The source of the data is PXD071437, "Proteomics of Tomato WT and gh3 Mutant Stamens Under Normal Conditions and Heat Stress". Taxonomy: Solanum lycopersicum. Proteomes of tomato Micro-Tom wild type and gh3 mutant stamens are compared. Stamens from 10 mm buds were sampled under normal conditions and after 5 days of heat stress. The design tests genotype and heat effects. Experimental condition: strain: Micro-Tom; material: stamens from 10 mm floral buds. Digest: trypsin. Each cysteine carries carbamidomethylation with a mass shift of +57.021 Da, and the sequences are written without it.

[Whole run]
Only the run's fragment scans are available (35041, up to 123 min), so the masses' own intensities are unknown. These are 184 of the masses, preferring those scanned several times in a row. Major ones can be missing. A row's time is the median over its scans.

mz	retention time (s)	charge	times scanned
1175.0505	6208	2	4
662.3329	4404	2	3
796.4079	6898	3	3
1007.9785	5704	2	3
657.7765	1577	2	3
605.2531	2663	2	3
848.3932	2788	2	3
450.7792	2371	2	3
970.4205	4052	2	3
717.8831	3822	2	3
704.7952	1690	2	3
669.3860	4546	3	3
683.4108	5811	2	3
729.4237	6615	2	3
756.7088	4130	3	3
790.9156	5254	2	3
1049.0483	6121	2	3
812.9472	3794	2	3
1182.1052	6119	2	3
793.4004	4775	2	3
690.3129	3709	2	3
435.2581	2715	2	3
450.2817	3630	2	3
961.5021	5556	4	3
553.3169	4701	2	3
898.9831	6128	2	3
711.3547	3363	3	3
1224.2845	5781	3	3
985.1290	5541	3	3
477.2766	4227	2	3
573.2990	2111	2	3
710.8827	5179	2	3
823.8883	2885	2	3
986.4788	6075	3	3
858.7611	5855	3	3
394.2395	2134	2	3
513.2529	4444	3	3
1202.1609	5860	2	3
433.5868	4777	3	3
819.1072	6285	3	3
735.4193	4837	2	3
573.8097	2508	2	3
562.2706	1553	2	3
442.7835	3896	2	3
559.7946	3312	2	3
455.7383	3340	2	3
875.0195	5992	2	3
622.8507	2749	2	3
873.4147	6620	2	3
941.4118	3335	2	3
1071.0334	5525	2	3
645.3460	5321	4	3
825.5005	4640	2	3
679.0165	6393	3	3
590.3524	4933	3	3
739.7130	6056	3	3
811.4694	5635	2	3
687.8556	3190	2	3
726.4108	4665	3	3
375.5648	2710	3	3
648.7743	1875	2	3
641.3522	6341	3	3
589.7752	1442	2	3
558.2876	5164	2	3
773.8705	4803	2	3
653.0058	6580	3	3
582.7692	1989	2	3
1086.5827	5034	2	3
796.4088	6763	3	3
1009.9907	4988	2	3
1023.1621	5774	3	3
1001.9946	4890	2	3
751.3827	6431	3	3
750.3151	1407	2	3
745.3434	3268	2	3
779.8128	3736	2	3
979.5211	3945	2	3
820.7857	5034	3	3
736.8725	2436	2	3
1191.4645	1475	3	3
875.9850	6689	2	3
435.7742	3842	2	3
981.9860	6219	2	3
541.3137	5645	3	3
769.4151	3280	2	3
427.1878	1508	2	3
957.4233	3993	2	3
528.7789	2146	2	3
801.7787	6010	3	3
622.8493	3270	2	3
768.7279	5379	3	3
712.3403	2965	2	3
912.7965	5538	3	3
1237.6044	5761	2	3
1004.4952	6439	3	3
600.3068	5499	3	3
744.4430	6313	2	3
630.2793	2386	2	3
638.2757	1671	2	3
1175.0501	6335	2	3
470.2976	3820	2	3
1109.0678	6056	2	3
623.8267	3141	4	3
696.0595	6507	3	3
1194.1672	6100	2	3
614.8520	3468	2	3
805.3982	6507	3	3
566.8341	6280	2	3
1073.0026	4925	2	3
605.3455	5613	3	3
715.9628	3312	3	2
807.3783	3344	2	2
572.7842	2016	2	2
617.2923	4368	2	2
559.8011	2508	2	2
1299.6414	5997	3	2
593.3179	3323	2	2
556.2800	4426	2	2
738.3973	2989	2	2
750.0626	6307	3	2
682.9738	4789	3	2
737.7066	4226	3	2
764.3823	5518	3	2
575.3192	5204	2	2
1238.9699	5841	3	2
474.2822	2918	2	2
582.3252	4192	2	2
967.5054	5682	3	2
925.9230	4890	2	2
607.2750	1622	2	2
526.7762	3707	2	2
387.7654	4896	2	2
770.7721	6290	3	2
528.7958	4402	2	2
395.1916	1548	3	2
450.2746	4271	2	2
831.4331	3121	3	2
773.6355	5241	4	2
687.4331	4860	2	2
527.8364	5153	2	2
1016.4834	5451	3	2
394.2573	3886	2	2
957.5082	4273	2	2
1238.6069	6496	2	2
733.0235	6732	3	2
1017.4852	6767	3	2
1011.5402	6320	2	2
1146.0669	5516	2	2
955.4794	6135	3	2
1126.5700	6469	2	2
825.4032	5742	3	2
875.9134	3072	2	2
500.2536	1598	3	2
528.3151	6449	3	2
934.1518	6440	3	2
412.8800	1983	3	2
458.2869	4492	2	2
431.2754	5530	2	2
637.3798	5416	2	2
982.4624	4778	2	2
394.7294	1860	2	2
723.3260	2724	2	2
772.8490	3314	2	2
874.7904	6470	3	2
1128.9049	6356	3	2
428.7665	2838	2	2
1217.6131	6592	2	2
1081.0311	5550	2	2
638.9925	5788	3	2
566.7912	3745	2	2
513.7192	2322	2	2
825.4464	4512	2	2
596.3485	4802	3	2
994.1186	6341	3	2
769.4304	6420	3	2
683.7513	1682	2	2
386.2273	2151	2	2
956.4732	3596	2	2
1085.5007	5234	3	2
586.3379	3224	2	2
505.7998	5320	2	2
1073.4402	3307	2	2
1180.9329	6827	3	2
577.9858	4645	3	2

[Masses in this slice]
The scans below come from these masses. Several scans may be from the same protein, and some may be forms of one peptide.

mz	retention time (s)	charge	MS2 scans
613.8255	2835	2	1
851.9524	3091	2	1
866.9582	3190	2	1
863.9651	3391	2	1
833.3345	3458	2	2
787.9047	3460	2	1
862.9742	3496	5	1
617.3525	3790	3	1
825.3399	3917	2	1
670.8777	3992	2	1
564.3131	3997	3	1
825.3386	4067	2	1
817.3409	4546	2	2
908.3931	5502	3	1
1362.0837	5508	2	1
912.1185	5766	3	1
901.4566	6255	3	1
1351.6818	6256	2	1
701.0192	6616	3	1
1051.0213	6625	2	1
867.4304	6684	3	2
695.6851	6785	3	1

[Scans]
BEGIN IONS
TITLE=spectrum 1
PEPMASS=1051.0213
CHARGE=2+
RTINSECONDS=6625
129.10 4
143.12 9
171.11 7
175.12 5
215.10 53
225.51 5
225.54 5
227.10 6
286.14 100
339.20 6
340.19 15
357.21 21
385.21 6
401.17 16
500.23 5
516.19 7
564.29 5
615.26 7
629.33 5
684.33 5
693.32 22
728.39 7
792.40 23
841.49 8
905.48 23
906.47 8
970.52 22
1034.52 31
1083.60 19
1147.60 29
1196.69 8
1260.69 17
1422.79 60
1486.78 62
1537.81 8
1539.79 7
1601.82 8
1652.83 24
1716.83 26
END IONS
Interpreted peaks: y1 at 175.12, y4 at 564.29, y5 at 693.32, y6 at 792.40, y7 at 905.48, y8 at 1034.52, y9 at 1147.60, y10 at 1260.69, y12 at 1486.78, y13 at 1601.82, y14 at 1716.83, b2 at 215.10, b3 at 286.14, b4 at 385.21, b5 at 500.23, b6 at 615.26, y5-CH4SO at 629.33, y6-CH4SO at 728.39, y8-CH4SO at 970.52, y9-CH4SO at 1083.60, y10-CH4SO at 1196.69, y12-CH4SO at 1422.79, y13-CH4SO at 1537.81, y14-CH4SO at 1652.83, a4 at 357.21, internal AV-CO at 143.12, internal AV at 171.11, internal PE at 227.10, internal PEL at 340.19, internal DAVD at 401.17
Sequence: VDAVDDPELLELVEM(+15.99)ELR
Confidence in the match: high, 99%
From: Elongation factor Tu (LOC101268512, A0A3Q7I6B5)

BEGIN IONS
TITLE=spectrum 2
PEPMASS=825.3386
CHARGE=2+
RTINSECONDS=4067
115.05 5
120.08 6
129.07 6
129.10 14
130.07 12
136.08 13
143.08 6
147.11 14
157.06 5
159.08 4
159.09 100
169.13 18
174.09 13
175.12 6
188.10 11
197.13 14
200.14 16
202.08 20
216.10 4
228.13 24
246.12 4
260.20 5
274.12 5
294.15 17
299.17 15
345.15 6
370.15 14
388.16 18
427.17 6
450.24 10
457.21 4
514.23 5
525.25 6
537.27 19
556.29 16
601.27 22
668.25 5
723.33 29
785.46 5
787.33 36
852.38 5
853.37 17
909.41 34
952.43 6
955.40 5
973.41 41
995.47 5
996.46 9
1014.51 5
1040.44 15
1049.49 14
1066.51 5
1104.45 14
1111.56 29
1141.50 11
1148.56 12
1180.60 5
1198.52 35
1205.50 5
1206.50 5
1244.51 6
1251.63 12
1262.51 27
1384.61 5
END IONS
Interpreted peaks: y1 at 147.11, y2 at 294.15, y3 at 457.21, y4 at 514.23, y5 at 601.27, y7 at 787.33, y8 at 973.41, y9 at 1104.45, y10 at 1205.50, y11 at 1262.51, b2 at 202.08, b3 at 388.16, y1-H2O at 129.10, y4-CH4SO at 450.24, y5-CH4SO at 537.27, y7-CH4SO at 723.33, y8-CH4SO at 909.41, y8-H2O at 955.40, y9-CH4SO at 1040.44, y10-CH4SO at 1141.50, y11-CH4SO at 1198.52, y11-H2O at 1244.51, b3-H2O at 370.15, b4-H2O at 427.17, a2 at 174.09, internal GT at 159.08, internal SW-CO at 246.12, internal SW at 274.12, internal WGT at 345.15, imm Y at 136.08, imm W at 159.09, y10 M+1 at 1206.50
Sequence: NSWGTMWGESGYM(+15.99)K
Confidence in the match: high, 99%
From: Cysteine protease (LOC101257785, A0A3Q7HEI9)

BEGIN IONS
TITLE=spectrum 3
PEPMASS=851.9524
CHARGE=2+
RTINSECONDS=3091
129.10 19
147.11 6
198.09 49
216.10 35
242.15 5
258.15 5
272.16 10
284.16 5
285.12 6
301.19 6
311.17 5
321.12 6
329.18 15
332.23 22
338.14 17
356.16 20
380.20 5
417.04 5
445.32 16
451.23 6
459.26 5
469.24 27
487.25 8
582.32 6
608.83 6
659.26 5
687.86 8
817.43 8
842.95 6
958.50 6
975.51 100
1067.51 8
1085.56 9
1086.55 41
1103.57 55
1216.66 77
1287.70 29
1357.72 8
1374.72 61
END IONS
Interpreted peaks: y1 at 147.11, y3 at 332.23, y4 at 445.32, y7 at 817.43, y9 at 975.51, y10 at 1103.57, y11 at 1216.66, y11^2 at 608.83, y12 at 1287.70, y13 at 1374.72, y13^2 at 687.86, b3 at 216.10, b4 at 329.18, b6 at 487.25, y1-H2O at 129.10, y8-NH3^2 at 451.23, y10-H2O at 1085.56, y10-NH3 at 1086.55, y13-NH3 at 1357.72, b3-H2O at 198.09, b4-H2O at 311.17, b6-H2O at 469.24, b7-H2O at 582.32, a4 at 301.19, a6 at 459.26, precursor-H2O^2 at 842.95, internal LQ at 242.15, internal SAL at 272.16
Sequence: GSALSALQGTNEEIGKK
Confidence in the match: high, 99%
From: Elongation factor Tu (LOC101268512, A0A3Q7I6B5)

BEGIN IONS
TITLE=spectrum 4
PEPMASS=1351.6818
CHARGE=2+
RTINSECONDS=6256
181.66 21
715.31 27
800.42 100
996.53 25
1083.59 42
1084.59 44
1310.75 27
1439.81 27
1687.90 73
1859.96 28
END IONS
Interpreted peaks: y7 at 800.42, y9 at 996.53, y10 at 1083.59, y10 M+1 at 1084.59
Sequence: MVMPGDNVTATFELISPVPLETGQR
Confidence in the match: low, 60%
From: Elongation factor Tu (LOC101268512, A0A3Q7I6B5), if the peptide is right

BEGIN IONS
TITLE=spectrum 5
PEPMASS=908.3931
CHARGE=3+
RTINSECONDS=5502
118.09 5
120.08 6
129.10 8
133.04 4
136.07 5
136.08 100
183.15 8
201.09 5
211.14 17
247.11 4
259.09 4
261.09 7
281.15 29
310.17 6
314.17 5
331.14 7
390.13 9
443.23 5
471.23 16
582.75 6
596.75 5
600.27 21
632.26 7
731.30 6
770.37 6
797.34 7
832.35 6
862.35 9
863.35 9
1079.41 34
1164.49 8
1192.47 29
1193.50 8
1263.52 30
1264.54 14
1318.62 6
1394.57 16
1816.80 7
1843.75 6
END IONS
Interpreted peaks: y1 at 118.09, y2 at 281.15, b8 at 731.30, b9 at 862.35, b11 at 1079.41, b12 at 1192.47, b12^2 at 596.75, b13 at 1263.52, b13^2 at 632.26, b14 at 1394.57, b16^2 at 797.34, b18 at 1843.75, b17-NH3^2 at 832.35, a12 at 1164.49, internal PL-CO at 183.15, internal PL at 211.14, internal EE at 259.09, internal ME at 261.09, internal CGI at 331.14, internal MEE at 390.13, internal PLME at 471.23, internal PLMEE at 600.27, imm C(cam) at 133.04, imm Y at 136.08, b9 M+1 at 863.35
Sequence: RGSSDNGGMCGIAMQASYPLMEEYV
Confidence in the match: fairly high, 90%
From: Cysteine protease (LOC101257785, A0A3Q7HEI9)

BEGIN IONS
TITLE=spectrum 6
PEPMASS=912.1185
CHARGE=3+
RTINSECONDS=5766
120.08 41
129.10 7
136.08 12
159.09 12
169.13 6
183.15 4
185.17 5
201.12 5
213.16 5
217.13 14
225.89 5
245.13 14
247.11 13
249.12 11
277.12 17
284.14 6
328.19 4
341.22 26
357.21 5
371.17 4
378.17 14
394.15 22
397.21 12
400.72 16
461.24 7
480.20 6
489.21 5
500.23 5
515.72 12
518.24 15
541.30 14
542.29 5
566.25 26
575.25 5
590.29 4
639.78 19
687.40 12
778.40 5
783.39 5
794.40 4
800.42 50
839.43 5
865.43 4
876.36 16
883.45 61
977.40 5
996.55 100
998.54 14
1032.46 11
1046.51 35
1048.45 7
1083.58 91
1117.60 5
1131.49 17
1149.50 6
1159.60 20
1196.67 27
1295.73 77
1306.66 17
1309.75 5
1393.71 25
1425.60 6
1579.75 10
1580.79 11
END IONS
Interpreted peaks: y4 at 461.24, y5 at 590.29, y7 at 800.42, y7^2 at 400.72, y9 at 996.55, y10 at 1083.58, y10^2 at 542.29, y11 at 1196.67, y12 at 1309.75, b2 at 247.11, b3 at 394.15, b8 at 876.36, b9 at 977.40, b10 at 1048.45, b11 at 1149.50, b13 at 1425.60, y7-NH3 at 783.39, b11-H2O at 1131.49, internal VT at 201.12, internal TF at 249.12, internal FE at 277.12, internal TFE at 378.17, imm F at 120.08
Sequence: M(+15.99)VM(+15.99)PGDNVTATFELISPVPLETGQR
Confidence in the match: high, 99%
From: Elongation factor Tu (LOC101268512, A0A3Q7I6B5)

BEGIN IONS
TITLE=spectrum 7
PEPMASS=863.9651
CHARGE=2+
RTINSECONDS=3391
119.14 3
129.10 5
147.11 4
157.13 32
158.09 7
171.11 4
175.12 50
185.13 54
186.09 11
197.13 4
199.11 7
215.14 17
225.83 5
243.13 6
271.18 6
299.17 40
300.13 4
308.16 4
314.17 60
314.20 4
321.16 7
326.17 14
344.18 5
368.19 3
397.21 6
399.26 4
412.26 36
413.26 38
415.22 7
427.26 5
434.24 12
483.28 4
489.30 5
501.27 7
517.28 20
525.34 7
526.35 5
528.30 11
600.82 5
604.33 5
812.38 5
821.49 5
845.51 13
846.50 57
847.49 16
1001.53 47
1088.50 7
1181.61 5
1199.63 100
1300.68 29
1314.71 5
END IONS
Interpreted peaks: no ion series assigned
Sequence: unidentified

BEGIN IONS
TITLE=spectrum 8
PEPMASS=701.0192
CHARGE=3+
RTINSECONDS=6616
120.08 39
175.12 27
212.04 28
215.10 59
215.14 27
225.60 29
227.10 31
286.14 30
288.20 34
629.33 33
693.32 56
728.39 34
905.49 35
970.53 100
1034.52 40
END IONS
Same neutral mass as scan 1, in a different charge state and at about the same time. The peaks in common include scan 1's b2, b3, y1, y5 and y8.
Interpreted peaks: y1 at 175.12, y2 at 288.20, y5 at 693.32, y8 at 1034.52, b2 at 215.10, b3 at 286.14, y5-CH4SO at 629.33, y6-CH4SO at 728.39, y8-CH4SO at 970.53, internal PE at 227.10
Sequence: VDAVDDPELLELVEM(+15.99)ELR
Confidence in the match: fairly high, 90%
From: Elongation factor Tu (LOC101268512, A0A3Q7I6B5)

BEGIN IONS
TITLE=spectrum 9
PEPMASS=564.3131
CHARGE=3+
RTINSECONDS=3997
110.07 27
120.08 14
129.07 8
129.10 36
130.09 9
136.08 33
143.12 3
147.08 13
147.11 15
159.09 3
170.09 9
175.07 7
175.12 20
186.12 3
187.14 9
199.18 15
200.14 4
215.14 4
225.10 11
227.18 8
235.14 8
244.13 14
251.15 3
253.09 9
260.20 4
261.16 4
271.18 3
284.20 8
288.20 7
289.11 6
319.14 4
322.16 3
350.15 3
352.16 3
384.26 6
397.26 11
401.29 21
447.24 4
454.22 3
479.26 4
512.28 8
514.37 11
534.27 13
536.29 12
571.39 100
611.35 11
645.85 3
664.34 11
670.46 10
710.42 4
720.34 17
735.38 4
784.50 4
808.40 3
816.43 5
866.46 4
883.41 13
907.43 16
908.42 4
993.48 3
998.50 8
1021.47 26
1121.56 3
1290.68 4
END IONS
Interpreted peaks: y1 at 175.12, y2 at 288.20, y3 at 401.29, y4 at 514.37, y5 at 571.39, y6 at 670.46, y7 at 784.50, b2 at 227.18, b4 at 479.26, b6 at 664.34, b7 at 735.38, b9 at 907.43, b9^2 at 454.22, b10 at 1021.47, y2-NH3 at 271.18, y3-NH3 at 384.26, a2 at 199.18, a10 at 993.48, internal AG at 129.07, internal DH-CO at 225.10, internal DH at 253.09, internal GLL at 284.20, imm H at 110.07
Sequence: ILDHGQAGDNVGLLLR
Confidence in the match: high, 99%
From: a variant or close relative of Elongation factor Tu (LOC101268512, A0A3Q7I6B5)

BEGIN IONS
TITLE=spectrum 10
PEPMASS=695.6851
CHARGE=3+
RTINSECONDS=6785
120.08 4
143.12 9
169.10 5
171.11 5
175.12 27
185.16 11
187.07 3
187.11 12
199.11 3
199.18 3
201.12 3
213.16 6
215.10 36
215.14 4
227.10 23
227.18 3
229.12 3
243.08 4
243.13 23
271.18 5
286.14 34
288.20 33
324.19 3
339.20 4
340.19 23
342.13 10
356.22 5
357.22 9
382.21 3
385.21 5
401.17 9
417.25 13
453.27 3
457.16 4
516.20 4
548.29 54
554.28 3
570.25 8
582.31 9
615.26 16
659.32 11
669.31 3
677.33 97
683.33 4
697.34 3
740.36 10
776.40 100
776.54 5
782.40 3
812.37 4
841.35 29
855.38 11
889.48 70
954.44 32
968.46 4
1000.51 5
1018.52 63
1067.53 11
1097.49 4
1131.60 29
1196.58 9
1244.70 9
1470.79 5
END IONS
Against scan 1, this peptide measures about 15.99 Da lighter. Shared peaks include scan 1's b2, b3, b4, b6 and y1. Moved by the same mass: that scan's y4 to 548.29, y5 to 677.33, y6 to 776.40, y7 to 889.48, y8 to 1018.52.
Interpreted peaks: y1 at 175.12, y2 at 288.20, y3 at 417.25, y4 at 548.29, y5 at 677.33, y6 at 776.40, y7 at 889.48, y8 at 1018.52, y9 at 1131.60, y10 at 1244.70, y12 at 1470.79, b2 at 215.10, b3 at 286.14, b4 at 385.21, b6 at 615.26, b8 at 841.35, b9 at 954.44, b10 at 1067.53, b11 at 1196.58, y2-NH3 at 271.18, y5-H2O at 659.32, y8-H2O at 1000.51, a2 at 187.11, a4 at 357.22, internal AV-CO at 143.12, internal AV at 171.11, internal LV-CO at 185.16, internal DA at 187.07, internal PE-CO at 199.11, internal LL-CO at 199.18, internal VE-CO at 201.12, internal LV at 213.16, internal EL-CO at 215.14, internal PE at 227.10, internal LL at 227.18, internal VE at 229.12, internal EL at 243.13, internal PEL at 340.19, internal DPE at 342.13, internal ELL at 356.22, internal DAVD at 401.17, internal PELL at 453.27, internal DDPE at 457.16, internal PELLE at 582.31
Sequence: VDAVDDPELLELVEMELR
Confidence in the match: high, 99%
From: Elongation factor Tu (LOC101268512, A0A3Q7I6B5)

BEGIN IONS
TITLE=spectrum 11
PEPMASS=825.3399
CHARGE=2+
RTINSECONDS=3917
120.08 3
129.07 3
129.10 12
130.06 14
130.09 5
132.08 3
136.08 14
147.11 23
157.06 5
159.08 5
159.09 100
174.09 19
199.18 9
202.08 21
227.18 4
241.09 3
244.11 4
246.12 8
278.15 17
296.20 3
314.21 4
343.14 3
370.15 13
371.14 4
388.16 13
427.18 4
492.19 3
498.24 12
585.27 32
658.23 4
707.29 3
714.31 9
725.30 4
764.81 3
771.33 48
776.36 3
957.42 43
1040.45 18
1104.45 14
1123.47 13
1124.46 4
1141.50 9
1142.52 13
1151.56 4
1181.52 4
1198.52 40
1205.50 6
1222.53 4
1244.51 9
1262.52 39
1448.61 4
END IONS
The same precursor as scan 2, but 2 min earlier. A modification may sit on another residue here, which would move the fragments between the two sites. The peaks in common include that scan's b2, b3, y1, y9, y10 and y11.
Interpreted peaks: y1 at 147.11, y2 at 278.15, y4 at 498.24, y5 at 585.27, y6 at 714.31, y7 at 771.33, y8 at 957.42, y9 at 1104.45, y10 at 1205.50, y11 at 1262.52, y12 at 1448.61, b2 at 202.08, b3 at 388.16, y1-H2O at 129.10, y1-NH3 at 130.09, y9-CH4SO at 1040.45, y10-CH4SO at 1141.50, y11-CH4SO at 1198.52, y11-H2O at 1244.51, b3-H2O at 370.15, b3-NH3 at 371.14, b4-H2O at 427.18, a2 at 174.09, internal GT at 159.08, internal WG at 244.11, internal WGTM(+15.99) at 492.19, imm Y at 136.08, imm W at 159.09
Sequence: NSWGTM(+15.99)WGESGYMK
Confidence in the match: high, 99%
From: Cysteine protease (LOC101257785, A0A3Q7HEI9)

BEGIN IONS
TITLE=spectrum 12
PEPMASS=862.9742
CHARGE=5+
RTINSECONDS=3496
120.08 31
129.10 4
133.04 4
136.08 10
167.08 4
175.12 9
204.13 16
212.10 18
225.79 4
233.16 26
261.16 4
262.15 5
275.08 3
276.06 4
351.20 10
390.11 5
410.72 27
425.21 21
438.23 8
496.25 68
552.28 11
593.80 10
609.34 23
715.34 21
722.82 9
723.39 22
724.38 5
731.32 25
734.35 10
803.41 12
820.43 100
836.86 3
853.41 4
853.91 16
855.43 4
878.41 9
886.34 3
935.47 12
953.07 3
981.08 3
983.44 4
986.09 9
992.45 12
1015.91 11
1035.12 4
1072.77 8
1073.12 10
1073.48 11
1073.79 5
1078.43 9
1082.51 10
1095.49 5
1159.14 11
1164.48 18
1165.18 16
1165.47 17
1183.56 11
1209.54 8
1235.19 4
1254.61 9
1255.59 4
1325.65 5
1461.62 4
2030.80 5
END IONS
Interpreted peaks: no ion series assigned
Sequence: none found

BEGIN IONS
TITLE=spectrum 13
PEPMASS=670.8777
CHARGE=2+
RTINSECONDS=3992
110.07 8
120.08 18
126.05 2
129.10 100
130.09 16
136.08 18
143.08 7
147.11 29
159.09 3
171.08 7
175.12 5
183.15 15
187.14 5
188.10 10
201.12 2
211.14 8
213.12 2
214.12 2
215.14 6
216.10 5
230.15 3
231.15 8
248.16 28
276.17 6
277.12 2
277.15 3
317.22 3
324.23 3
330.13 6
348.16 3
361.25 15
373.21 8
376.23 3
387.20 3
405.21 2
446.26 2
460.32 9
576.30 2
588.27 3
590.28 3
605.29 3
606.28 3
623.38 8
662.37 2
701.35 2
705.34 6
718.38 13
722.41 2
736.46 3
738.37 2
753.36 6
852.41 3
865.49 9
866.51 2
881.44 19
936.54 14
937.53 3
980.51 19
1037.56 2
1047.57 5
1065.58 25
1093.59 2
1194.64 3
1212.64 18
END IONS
Interpreted peaks: y1 at 147.11, y2 at 248.16, y3 at 361.25, y4 at 460.32, y5 at 623.38, y6 at 736.46, y7 at 865.49, y8 at 936.54, y9 at 1065.58, y10 at 1212.64, b2 at 276.17, b3 at 405.21, b5 at 605.29, b6 at 718.38, b7 at 881.44, b8 at 980.51, b9 at 1093.59, b10 at 1194.64, y1-H2O at 129.10, y1-NH3 at 130.09, y2-H2O at 230.15, y9-H2O at 1047.57, b3-H2O at 387.20, b5-NH3 at 588.27, b6-NH3 at 701.35, precursor-NH3^2 at 662.37, internal LT-CO at 187.14, internal LT at 215.14, internal FE at 277.12, internal IY at 277.15, internal EAE at 330.13, internal FEA at 348.16, internal IYV at 376.23, imm F at 120.08, imm Y at 136.08
Sequence: KFEAEIYVLTK
Confidence in the match: high, 99%
From: Elongation factor Tu (LOC101268512, A0A3Q7I6B5)

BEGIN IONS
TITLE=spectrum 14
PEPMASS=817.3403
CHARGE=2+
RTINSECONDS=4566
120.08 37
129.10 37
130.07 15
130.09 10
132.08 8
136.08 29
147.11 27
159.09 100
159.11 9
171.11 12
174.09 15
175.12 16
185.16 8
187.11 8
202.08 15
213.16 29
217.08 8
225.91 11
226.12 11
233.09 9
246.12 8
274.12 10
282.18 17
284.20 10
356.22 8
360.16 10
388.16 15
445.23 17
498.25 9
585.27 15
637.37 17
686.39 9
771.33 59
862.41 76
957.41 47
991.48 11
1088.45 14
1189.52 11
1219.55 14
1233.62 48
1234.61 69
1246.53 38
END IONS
Relative to scan 2, this peptide measures about 16.00 Da lighter. The peaks in common include that scan's b2, b3 and y1. Moved by the same mass: scan 2's y5 to 585.27, y7 to 771.33, y8 to 957.41, y9 to 1088.45, y11 to 1246.53.
Interpreted peaks: y1 at 147.11, y5 at 585.27, y7 at 771.33, y8 at 957.41, y9 at 1088.45, y11 at 1246.53, b2 at 202.08, b3 at 388.16, y1-H2O at 129.10, y1-NH3 at 130.09, a2 at 174.09, internal ES at 217.08, internal TM at 233.09, internal SW at 274.12, imm Y at 136.08, imm W at 159.09
Sequence: NSWGTMWGESGYMK
Confidence in the match: high, 99%
From: Cysteine protease (LOC101257785, A0A3Q7HEI9)

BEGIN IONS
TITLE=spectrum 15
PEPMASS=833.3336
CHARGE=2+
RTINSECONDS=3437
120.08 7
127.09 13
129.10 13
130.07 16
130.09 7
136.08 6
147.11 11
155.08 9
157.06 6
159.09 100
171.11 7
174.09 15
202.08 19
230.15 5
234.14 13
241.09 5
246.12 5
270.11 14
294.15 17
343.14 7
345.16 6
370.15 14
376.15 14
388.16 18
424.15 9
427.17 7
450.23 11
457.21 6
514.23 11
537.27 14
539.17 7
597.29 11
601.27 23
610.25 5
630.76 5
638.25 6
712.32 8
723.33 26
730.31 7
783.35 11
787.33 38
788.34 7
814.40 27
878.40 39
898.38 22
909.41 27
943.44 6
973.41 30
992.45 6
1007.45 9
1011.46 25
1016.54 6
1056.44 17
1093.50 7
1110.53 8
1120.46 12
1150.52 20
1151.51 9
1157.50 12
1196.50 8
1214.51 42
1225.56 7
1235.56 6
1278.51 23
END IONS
Relative to scan 11, this peptide measures about 15.99 Da heavier. Shared peaks include scan 11's b2, b3 and y1. Shifted by that mass: that scan's y2 to 294.15, y4 to 514.23, y5 to 601.27, y6 to 730.31, y7 to 787.33.
Interpreted peaks: y1 at 147.11, y2 at 294.15, y3 at 457.21, y4 at 514.23, y5 at 601.27, y6 at 730.31, y7 at 787.33, y8 at 973.41, y11 at 1278.51, b2 at 202.08, b3 at 388.16, y1-H2O at 129.10, y1-NH3 at 130.09, y2-CH4SO at 230.15, y5-CH4SO at 537.27, y7-CH4SO at 723.33, y8-CH4SO at 909.41, y9-CH4SO at 1056.44, y10-CH4SO at 1157.50, y11-CH4SO at 1214.51, y11-H2O^2 at 630.76, b3-H2O at 370.15, b4-H2O at 427.17, a2 at 174.09, internal WGT at 345.16, imm Y at 136.08, imm W at 159.09
Sequence: NSWGTM(+15.99)WGESGYM(+15.99)K
Confidence in the match: high, 99%
From: Cysteine protease (LOC101257785, A0A3Q7HEI9)

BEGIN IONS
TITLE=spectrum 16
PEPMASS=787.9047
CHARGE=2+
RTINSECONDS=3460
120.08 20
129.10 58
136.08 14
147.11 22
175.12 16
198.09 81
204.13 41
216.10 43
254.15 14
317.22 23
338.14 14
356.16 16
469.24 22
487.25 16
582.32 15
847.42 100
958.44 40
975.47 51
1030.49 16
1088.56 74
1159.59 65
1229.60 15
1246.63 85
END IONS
Against scan 3, this peptide measures about 128.10 Da lighter. Recurring here: scan 3's b3, b6 and y1. Shifted by that mass: that scan's y3 to 204.13 (y2 here), y4 to 317.22 (y3 here), y9 to 847.42 (y8 here), y10 to 975.47 (y9 here), y11 to 1088.56 (y10 here).
Interpreted peaks: y1 at 147.11, y2 at 204.13, y3 at 317.22, y8 at 847.42, y9 at 975.47, y10 at 1088.56, y11 at 1159.59, y12 at 1246.63, b3 at 216.10, b6 at 487.25, y1-H2O at 129.10, y9-NH3 at 958.44, y12-NH3 at 1229.60, b3-H2O at 198.09, b6-H2O at 469.24, b7-H2O at 582.32
Sequence: GSALSALQGTNEEIGK
Confidence in the match: high, 99%
From: Elongation factor Tu (LOC101268512, A0A3Q7I6B5)

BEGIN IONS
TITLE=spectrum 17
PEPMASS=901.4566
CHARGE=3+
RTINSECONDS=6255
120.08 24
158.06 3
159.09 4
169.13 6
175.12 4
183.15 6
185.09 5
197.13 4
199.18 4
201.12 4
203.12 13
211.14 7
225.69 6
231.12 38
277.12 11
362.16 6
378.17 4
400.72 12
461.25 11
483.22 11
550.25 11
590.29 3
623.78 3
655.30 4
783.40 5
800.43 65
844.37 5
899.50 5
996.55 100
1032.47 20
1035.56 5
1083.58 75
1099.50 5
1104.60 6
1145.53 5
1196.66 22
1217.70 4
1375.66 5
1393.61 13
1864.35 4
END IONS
Compared with scan 6, this peptide measures about 31.99 Da lighter. The peaks in common include that scan's y4, y5, y7, y7^2, y9, y10 and y11. Shifted by that mass: scan 6's b3 to 362.16, b8 to 844.37, b13 to 1393.61.
Interpreted peaks: y1 at 175.12, y4 at 461.25, y5 at 590.29, y7 at 800.43, y7^2 at 400.72, y8 at 899.50, y9 at 996.55, y10 at 1083.58, y11 at 1196.66, b2 at 231.12, b3 at 362.16, b8 at 844.37, b13 at 1393.61, y7-NH3 at 783.40, b11-H2O at 1099.50, a2 at 203.12, internal PV-CO at 169.13, internal PL-CO at 183.15, internal SP at 185.09, internal PV at 197.13, internal VT at 201.12, internal PL at 211.14, internal FE at 277.12, internal TFE at 378.17, internal PGDNV at 483.22, imm F at 120.08
Sequence: MVMPGDNVTATFELISPVPLETGQR
Confidence in the match: high, 99%
From: Elongation factor Tu (LOC101268512, A0A3Q7I6B5)

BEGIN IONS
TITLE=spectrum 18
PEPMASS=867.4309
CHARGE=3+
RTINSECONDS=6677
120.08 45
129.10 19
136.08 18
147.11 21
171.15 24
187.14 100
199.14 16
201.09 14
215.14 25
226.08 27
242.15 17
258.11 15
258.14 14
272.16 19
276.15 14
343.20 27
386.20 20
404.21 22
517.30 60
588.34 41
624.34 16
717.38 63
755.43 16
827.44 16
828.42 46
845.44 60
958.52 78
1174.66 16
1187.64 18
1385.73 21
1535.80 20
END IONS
Interpreted peaks: y1 at 147.11, y2 at 276.15, y3 at 404.21, y4 at 517.30, y6 at 717.38, y7 at 845.44, y8 at 958.52, y12 at 1385.73, b2 at 215.14, b3 at 272.16, b4 at 343.20, b8 at 755.43, y1-H2O at 129.10, y2-H2O at 258.14, y3-H2O at 386.20, y7-NH3 at 828.42, b7-H2O at 624.34, a2 at 187.14, internal AE at 201.09, internal LQ at 242.15, internal QE at 258.11
Sequence: TIGAVAEISEDEAENLLQEAIQEK
Confidence in the match: fairly high, 90%
From: DUF7906 domain-containing protein (LOC101252412, A0A3Q7H922)

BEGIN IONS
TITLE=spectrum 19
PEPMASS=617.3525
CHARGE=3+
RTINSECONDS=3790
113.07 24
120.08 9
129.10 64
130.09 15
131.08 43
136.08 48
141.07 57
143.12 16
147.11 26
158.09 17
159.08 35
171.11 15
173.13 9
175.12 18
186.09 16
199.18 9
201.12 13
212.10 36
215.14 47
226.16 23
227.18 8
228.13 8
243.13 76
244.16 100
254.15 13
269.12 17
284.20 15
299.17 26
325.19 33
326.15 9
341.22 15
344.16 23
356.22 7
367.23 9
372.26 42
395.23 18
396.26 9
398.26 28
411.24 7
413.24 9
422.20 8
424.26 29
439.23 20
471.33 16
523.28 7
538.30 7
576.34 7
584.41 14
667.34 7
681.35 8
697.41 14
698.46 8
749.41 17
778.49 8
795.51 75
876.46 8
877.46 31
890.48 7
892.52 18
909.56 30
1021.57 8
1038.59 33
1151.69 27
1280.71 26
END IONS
Interpreted peaks: y1 at 147.11, y2 at 244.16, y3 at 372.26, y4 at 471.33, y5 at 584.41, y6 at 698.46, y7 at 795.51, y7^2 at 398.26, y8 at 909.56, y9 at 1038.59, y10 at 1151.69, y10^2 at 576.34, y11 at 1280.71, y12^2 at 697.41, b2 at 159.08, b4 at 344.16, y1-H2O at 129.10, y1-NH3 at 130.09, y2-H2O at 226.16, y5-NH3^2 at 284.20, y6-NH3^2 at 341.22, y7-NH3 at 778.49, y8-NH3 at 892.52, y9-NH3 at 1021.57, b2-H2O at 141.07, b3-H2O at 269.12, b4-H2O at 326.15, b5-H2O at 439.23, b7-H2O at 681.35, a2 at 131.08, internal GI-CO at 143.12, internal QG-CO at 158.09, internal GI at 171.11, internal QG at 186.09, internal II-CO at 199.18, internal NP at 212.10, internal IE-CO at 215.14, internal II at 227.18, internal NL at 228.13, internal IE at 243.13, internal QGI at 299.17, internal PNL at 325.19, internal IIE at 356.22, internal GIIE at 413.24, internal PNLV at 424.26
Sequence: GTQGIIEIENPNLVKPK
Confidence in the match: high, 99%
From: Casein kinase substrate phosphoprotein PP28 domain-containing protein (LOC101250571, A0A3Q7FQB4)

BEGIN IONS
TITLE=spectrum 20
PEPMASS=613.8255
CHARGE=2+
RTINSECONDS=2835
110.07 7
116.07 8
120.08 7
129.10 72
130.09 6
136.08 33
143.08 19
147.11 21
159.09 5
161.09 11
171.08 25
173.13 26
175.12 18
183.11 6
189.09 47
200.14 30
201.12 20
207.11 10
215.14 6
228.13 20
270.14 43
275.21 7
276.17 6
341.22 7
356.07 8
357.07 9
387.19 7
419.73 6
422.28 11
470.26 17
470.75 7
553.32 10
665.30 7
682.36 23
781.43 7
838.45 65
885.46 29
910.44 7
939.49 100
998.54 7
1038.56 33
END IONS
Interpreted peaks: y1 at 147.11, y2 at 275.21, y3 at 422.28, y4 at 553.32, y5 at 682.36, y6 at 781.43, y7 at 838.45, y7^2 at 419.73, y8 at 939.49, y8^2 at 470.26, y9 at 1038.56, b2 at 189.09, y1-H2O at 129.10, y1-NH3 at 130.09, b2-H2O at 171.08, b3-H2O at 270.14, a2 at 161.09, internal TV-CO at 173.13, internal TV-H2O at 183.11, internal TV at 201.12, internal FK at 276.17, imm F at 120.08
Sequence: STVTGVEMFKK
Confidence in the match: high, 99%
From: Elongation factor Tu (LOC101268512, A0A3Q7I6B5)

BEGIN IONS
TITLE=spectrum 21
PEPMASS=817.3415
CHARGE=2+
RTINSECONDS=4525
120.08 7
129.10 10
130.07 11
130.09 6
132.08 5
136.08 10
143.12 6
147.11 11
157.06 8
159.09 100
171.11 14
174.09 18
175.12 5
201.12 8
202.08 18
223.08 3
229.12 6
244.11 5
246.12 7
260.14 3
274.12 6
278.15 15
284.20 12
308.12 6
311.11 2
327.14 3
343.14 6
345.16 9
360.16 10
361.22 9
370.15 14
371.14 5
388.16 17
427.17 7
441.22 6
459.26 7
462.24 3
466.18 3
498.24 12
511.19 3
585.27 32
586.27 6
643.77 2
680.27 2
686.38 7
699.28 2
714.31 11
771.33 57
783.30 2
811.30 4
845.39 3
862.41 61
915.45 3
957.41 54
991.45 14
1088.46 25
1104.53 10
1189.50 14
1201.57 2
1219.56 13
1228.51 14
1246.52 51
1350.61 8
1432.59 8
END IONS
The same precursor as scan 14. Shared peaks include that scan's b2, b3, y1, y5, y7, y8, y9 and y11.
Interpreted peaks: y1 at 147.11, y2 at 278.15, y3 at 441.22, y4 at 498.24, y5 at 585.27, y6 at 714.31, y7 at 771.33, y8 at 957.41, y9 at 1088.46, y10 at 1189.50, y11 at 1246.52, y12 at 1432.59, b2 at 202.08, b3 at 388.16, y1-H2O at 129.10, y1-NH3 at 130.09, y2-H2O at 260.14, y11-H2O at 1228.51, b3-H2O at 370.15, b3-NH3 at 371.14, b4-H2O at 427.17, a2 at 174.09, internal WG at 244.11, internal SW-CO at 246.12, internal SW at 274.12, internal SGY at 308.12, internal WGT-H2O at 327.14, internal WGT at 345.16, imm Y at 136.08, imm W at 159.09
Sequence: NSWGTMWGESGYMK
Confidence in the match: high, 99%
From: Cysteine protease (LOC101257785, A0A3Q7HEI9)

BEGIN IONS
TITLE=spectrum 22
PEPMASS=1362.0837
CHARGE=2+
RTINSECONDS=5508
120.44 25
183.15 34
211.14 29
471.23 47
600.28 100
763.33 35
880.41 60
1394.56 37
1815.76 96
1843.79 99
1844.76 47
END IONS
Interpreted peaks: y7 at 880.41, b14 at 1394.56, b18 at 1843.79, y16-NH3 at 1844.76, a18 at 1815.76, internal PLME at 471.23, internal PLMEEY at 763.33
Sequence: RGSSDNGGMCGIAMQASYPLMEEYV
Confidence in the match: low, 60%
From: Cysteine protease (LOC101257785, A0A3Q7HEI9), if the peptide is right

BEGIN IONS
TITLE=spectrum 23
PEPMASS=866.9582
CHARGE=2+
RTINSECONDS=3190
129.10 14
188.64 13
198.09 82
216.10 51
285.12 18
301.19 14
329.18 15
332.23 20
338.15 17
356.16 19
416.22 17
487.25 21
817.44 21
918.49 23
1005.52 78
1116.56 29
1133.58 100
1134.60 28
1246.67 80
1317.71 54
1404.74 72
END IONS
Interpreted peaks: y3 at 332.23, y7 at 817.44, y8 at 918.49, y9 at 1005.52, y10 at 1133.58, y11 at 1246.67, y12 at 1317.71, y13 at 1404.74, b3 at 216.10, b4 at 329.18, b5 at 416.22, b6 at 487.25, y1-H2O at 129.10, y10-NH3 at 1116.56, b3-H2O at 198.09, a4 at 301.19
Sequence: GSALSALQSTNEEIGKK
Confidence in the match: high, 99%
From: a variant or close relative of Elongation factor Tu (LOC101268512, A0A3Q7I6B5)

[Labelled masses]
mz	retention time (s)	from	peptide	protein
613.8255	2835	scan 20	STVTGVEMFKK	Elongation factor Tu (A0A3Q7I6B5)
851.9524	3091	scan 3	GSALSALQGTNEEIGKK	Elongation factor Tu (A0A3Q7I6B5)
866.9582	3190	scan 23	GSALSALQSTNEEIGKK	a variant or close relative of Elongation factor Tu (A0A3Q7I6B5)
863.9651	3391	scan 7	unknown	-
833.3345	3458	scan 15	NSWGTM(+15.99)WGESGYM(+15.99)K	Cysteine protease (A0A3Q7HEI9)
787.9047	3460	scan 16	GSALSALQGTNEEIGK	Elongation factor Tu (A0A3Q7I6B5)
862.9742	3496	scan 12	unknown	-
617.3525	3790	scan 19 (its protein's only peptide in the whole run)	GTQGIIEIENPNLVKPK	Casein kinase substrate phosphoprotein PP28 domain-containing protein (A0A3Q7FQB4) (rests on one peptide)
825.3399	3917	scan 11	NSWGTM(+15.99)WGESGYMK	Cysteine protease (A0A3Q7HEI9)
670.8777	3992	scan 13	KFEAEIYVLTK	Elongation factor Tu (A0A3Q7I6B5)
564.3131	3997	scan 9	ILDHGQAGDNVGLLLR	a variant or close relative of Elongation factor Tu (A0A3Q7I6B5)
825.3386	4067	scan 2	NSWGTMWGESGYM(+15.99)K	Cysteine protease (A0A3Q7HEI9)
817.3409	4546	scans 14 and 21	NSWGTMWGESGYMK	Cysteine protease (A0A3Q7HEI9)
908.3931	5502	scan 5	RGSSDNGGMCGIAMQASYPLMEEYV	Cysteine protease (A0A3Q7HEI9)
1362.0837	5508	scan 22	RGSSDNGGMCGIAMQASYPLMEEYV (uncertain)	Cysteine protease (A0A3Q7HEI9), if the peptide is right
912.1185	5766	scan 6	M(+15.99)VM(+15.99)PGDNVTATFELISPVPLETGQR	Elongation factor Tu (A0A3Q7I6B5)
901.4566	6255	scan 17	MVMPGDNVTATFELISPVPLETGQR	Elongation factor Tu (A0A3Q7I6B5)
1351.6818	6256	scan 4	MVMPGDNVTATFELISPVPLETGQR (uncertain)	Elongation factor Tu (A0A3Q7I6B5), if the peptide is right
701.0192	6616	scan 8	VDAVDDPELLELVEM(+15.99)ELR	Elongation factor Tu (A0A3Q7I6B5)
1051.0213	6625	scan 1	VDAVDDPELLELVEM(+15.99)ELR	Elongation factor Tu (A0A3Q7I6B5)
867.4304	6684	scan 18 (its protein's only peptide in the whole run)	TIGAVAEISEDEAENLLQEAIQEK	DUF7906 domain-containing protein (A0A3Q7H922) (rests on one peptide)
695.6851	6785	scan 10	VDAVDDPELLELVEMELR	Elongation factor Tu (A0A3Q7I6B5)

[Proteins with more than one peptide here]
- Scans 1, 3, 6, 8, 9, 10, 13, 16, 17, 20 and 23: 8 peptides of Elongation factor Tu (LOC101268512, A0A3Q7I6B5) or of its close relatives. Scan 4 may belong here too.
- Scans 2, 5, 11, 14, 15 and 21: 2 peptides of Cysteine protease (LOC101257785, A0A3Q7HEI9). These scans cover residues 302-315 and 318-342 of its 342 residues. Scan 22 may belong here too.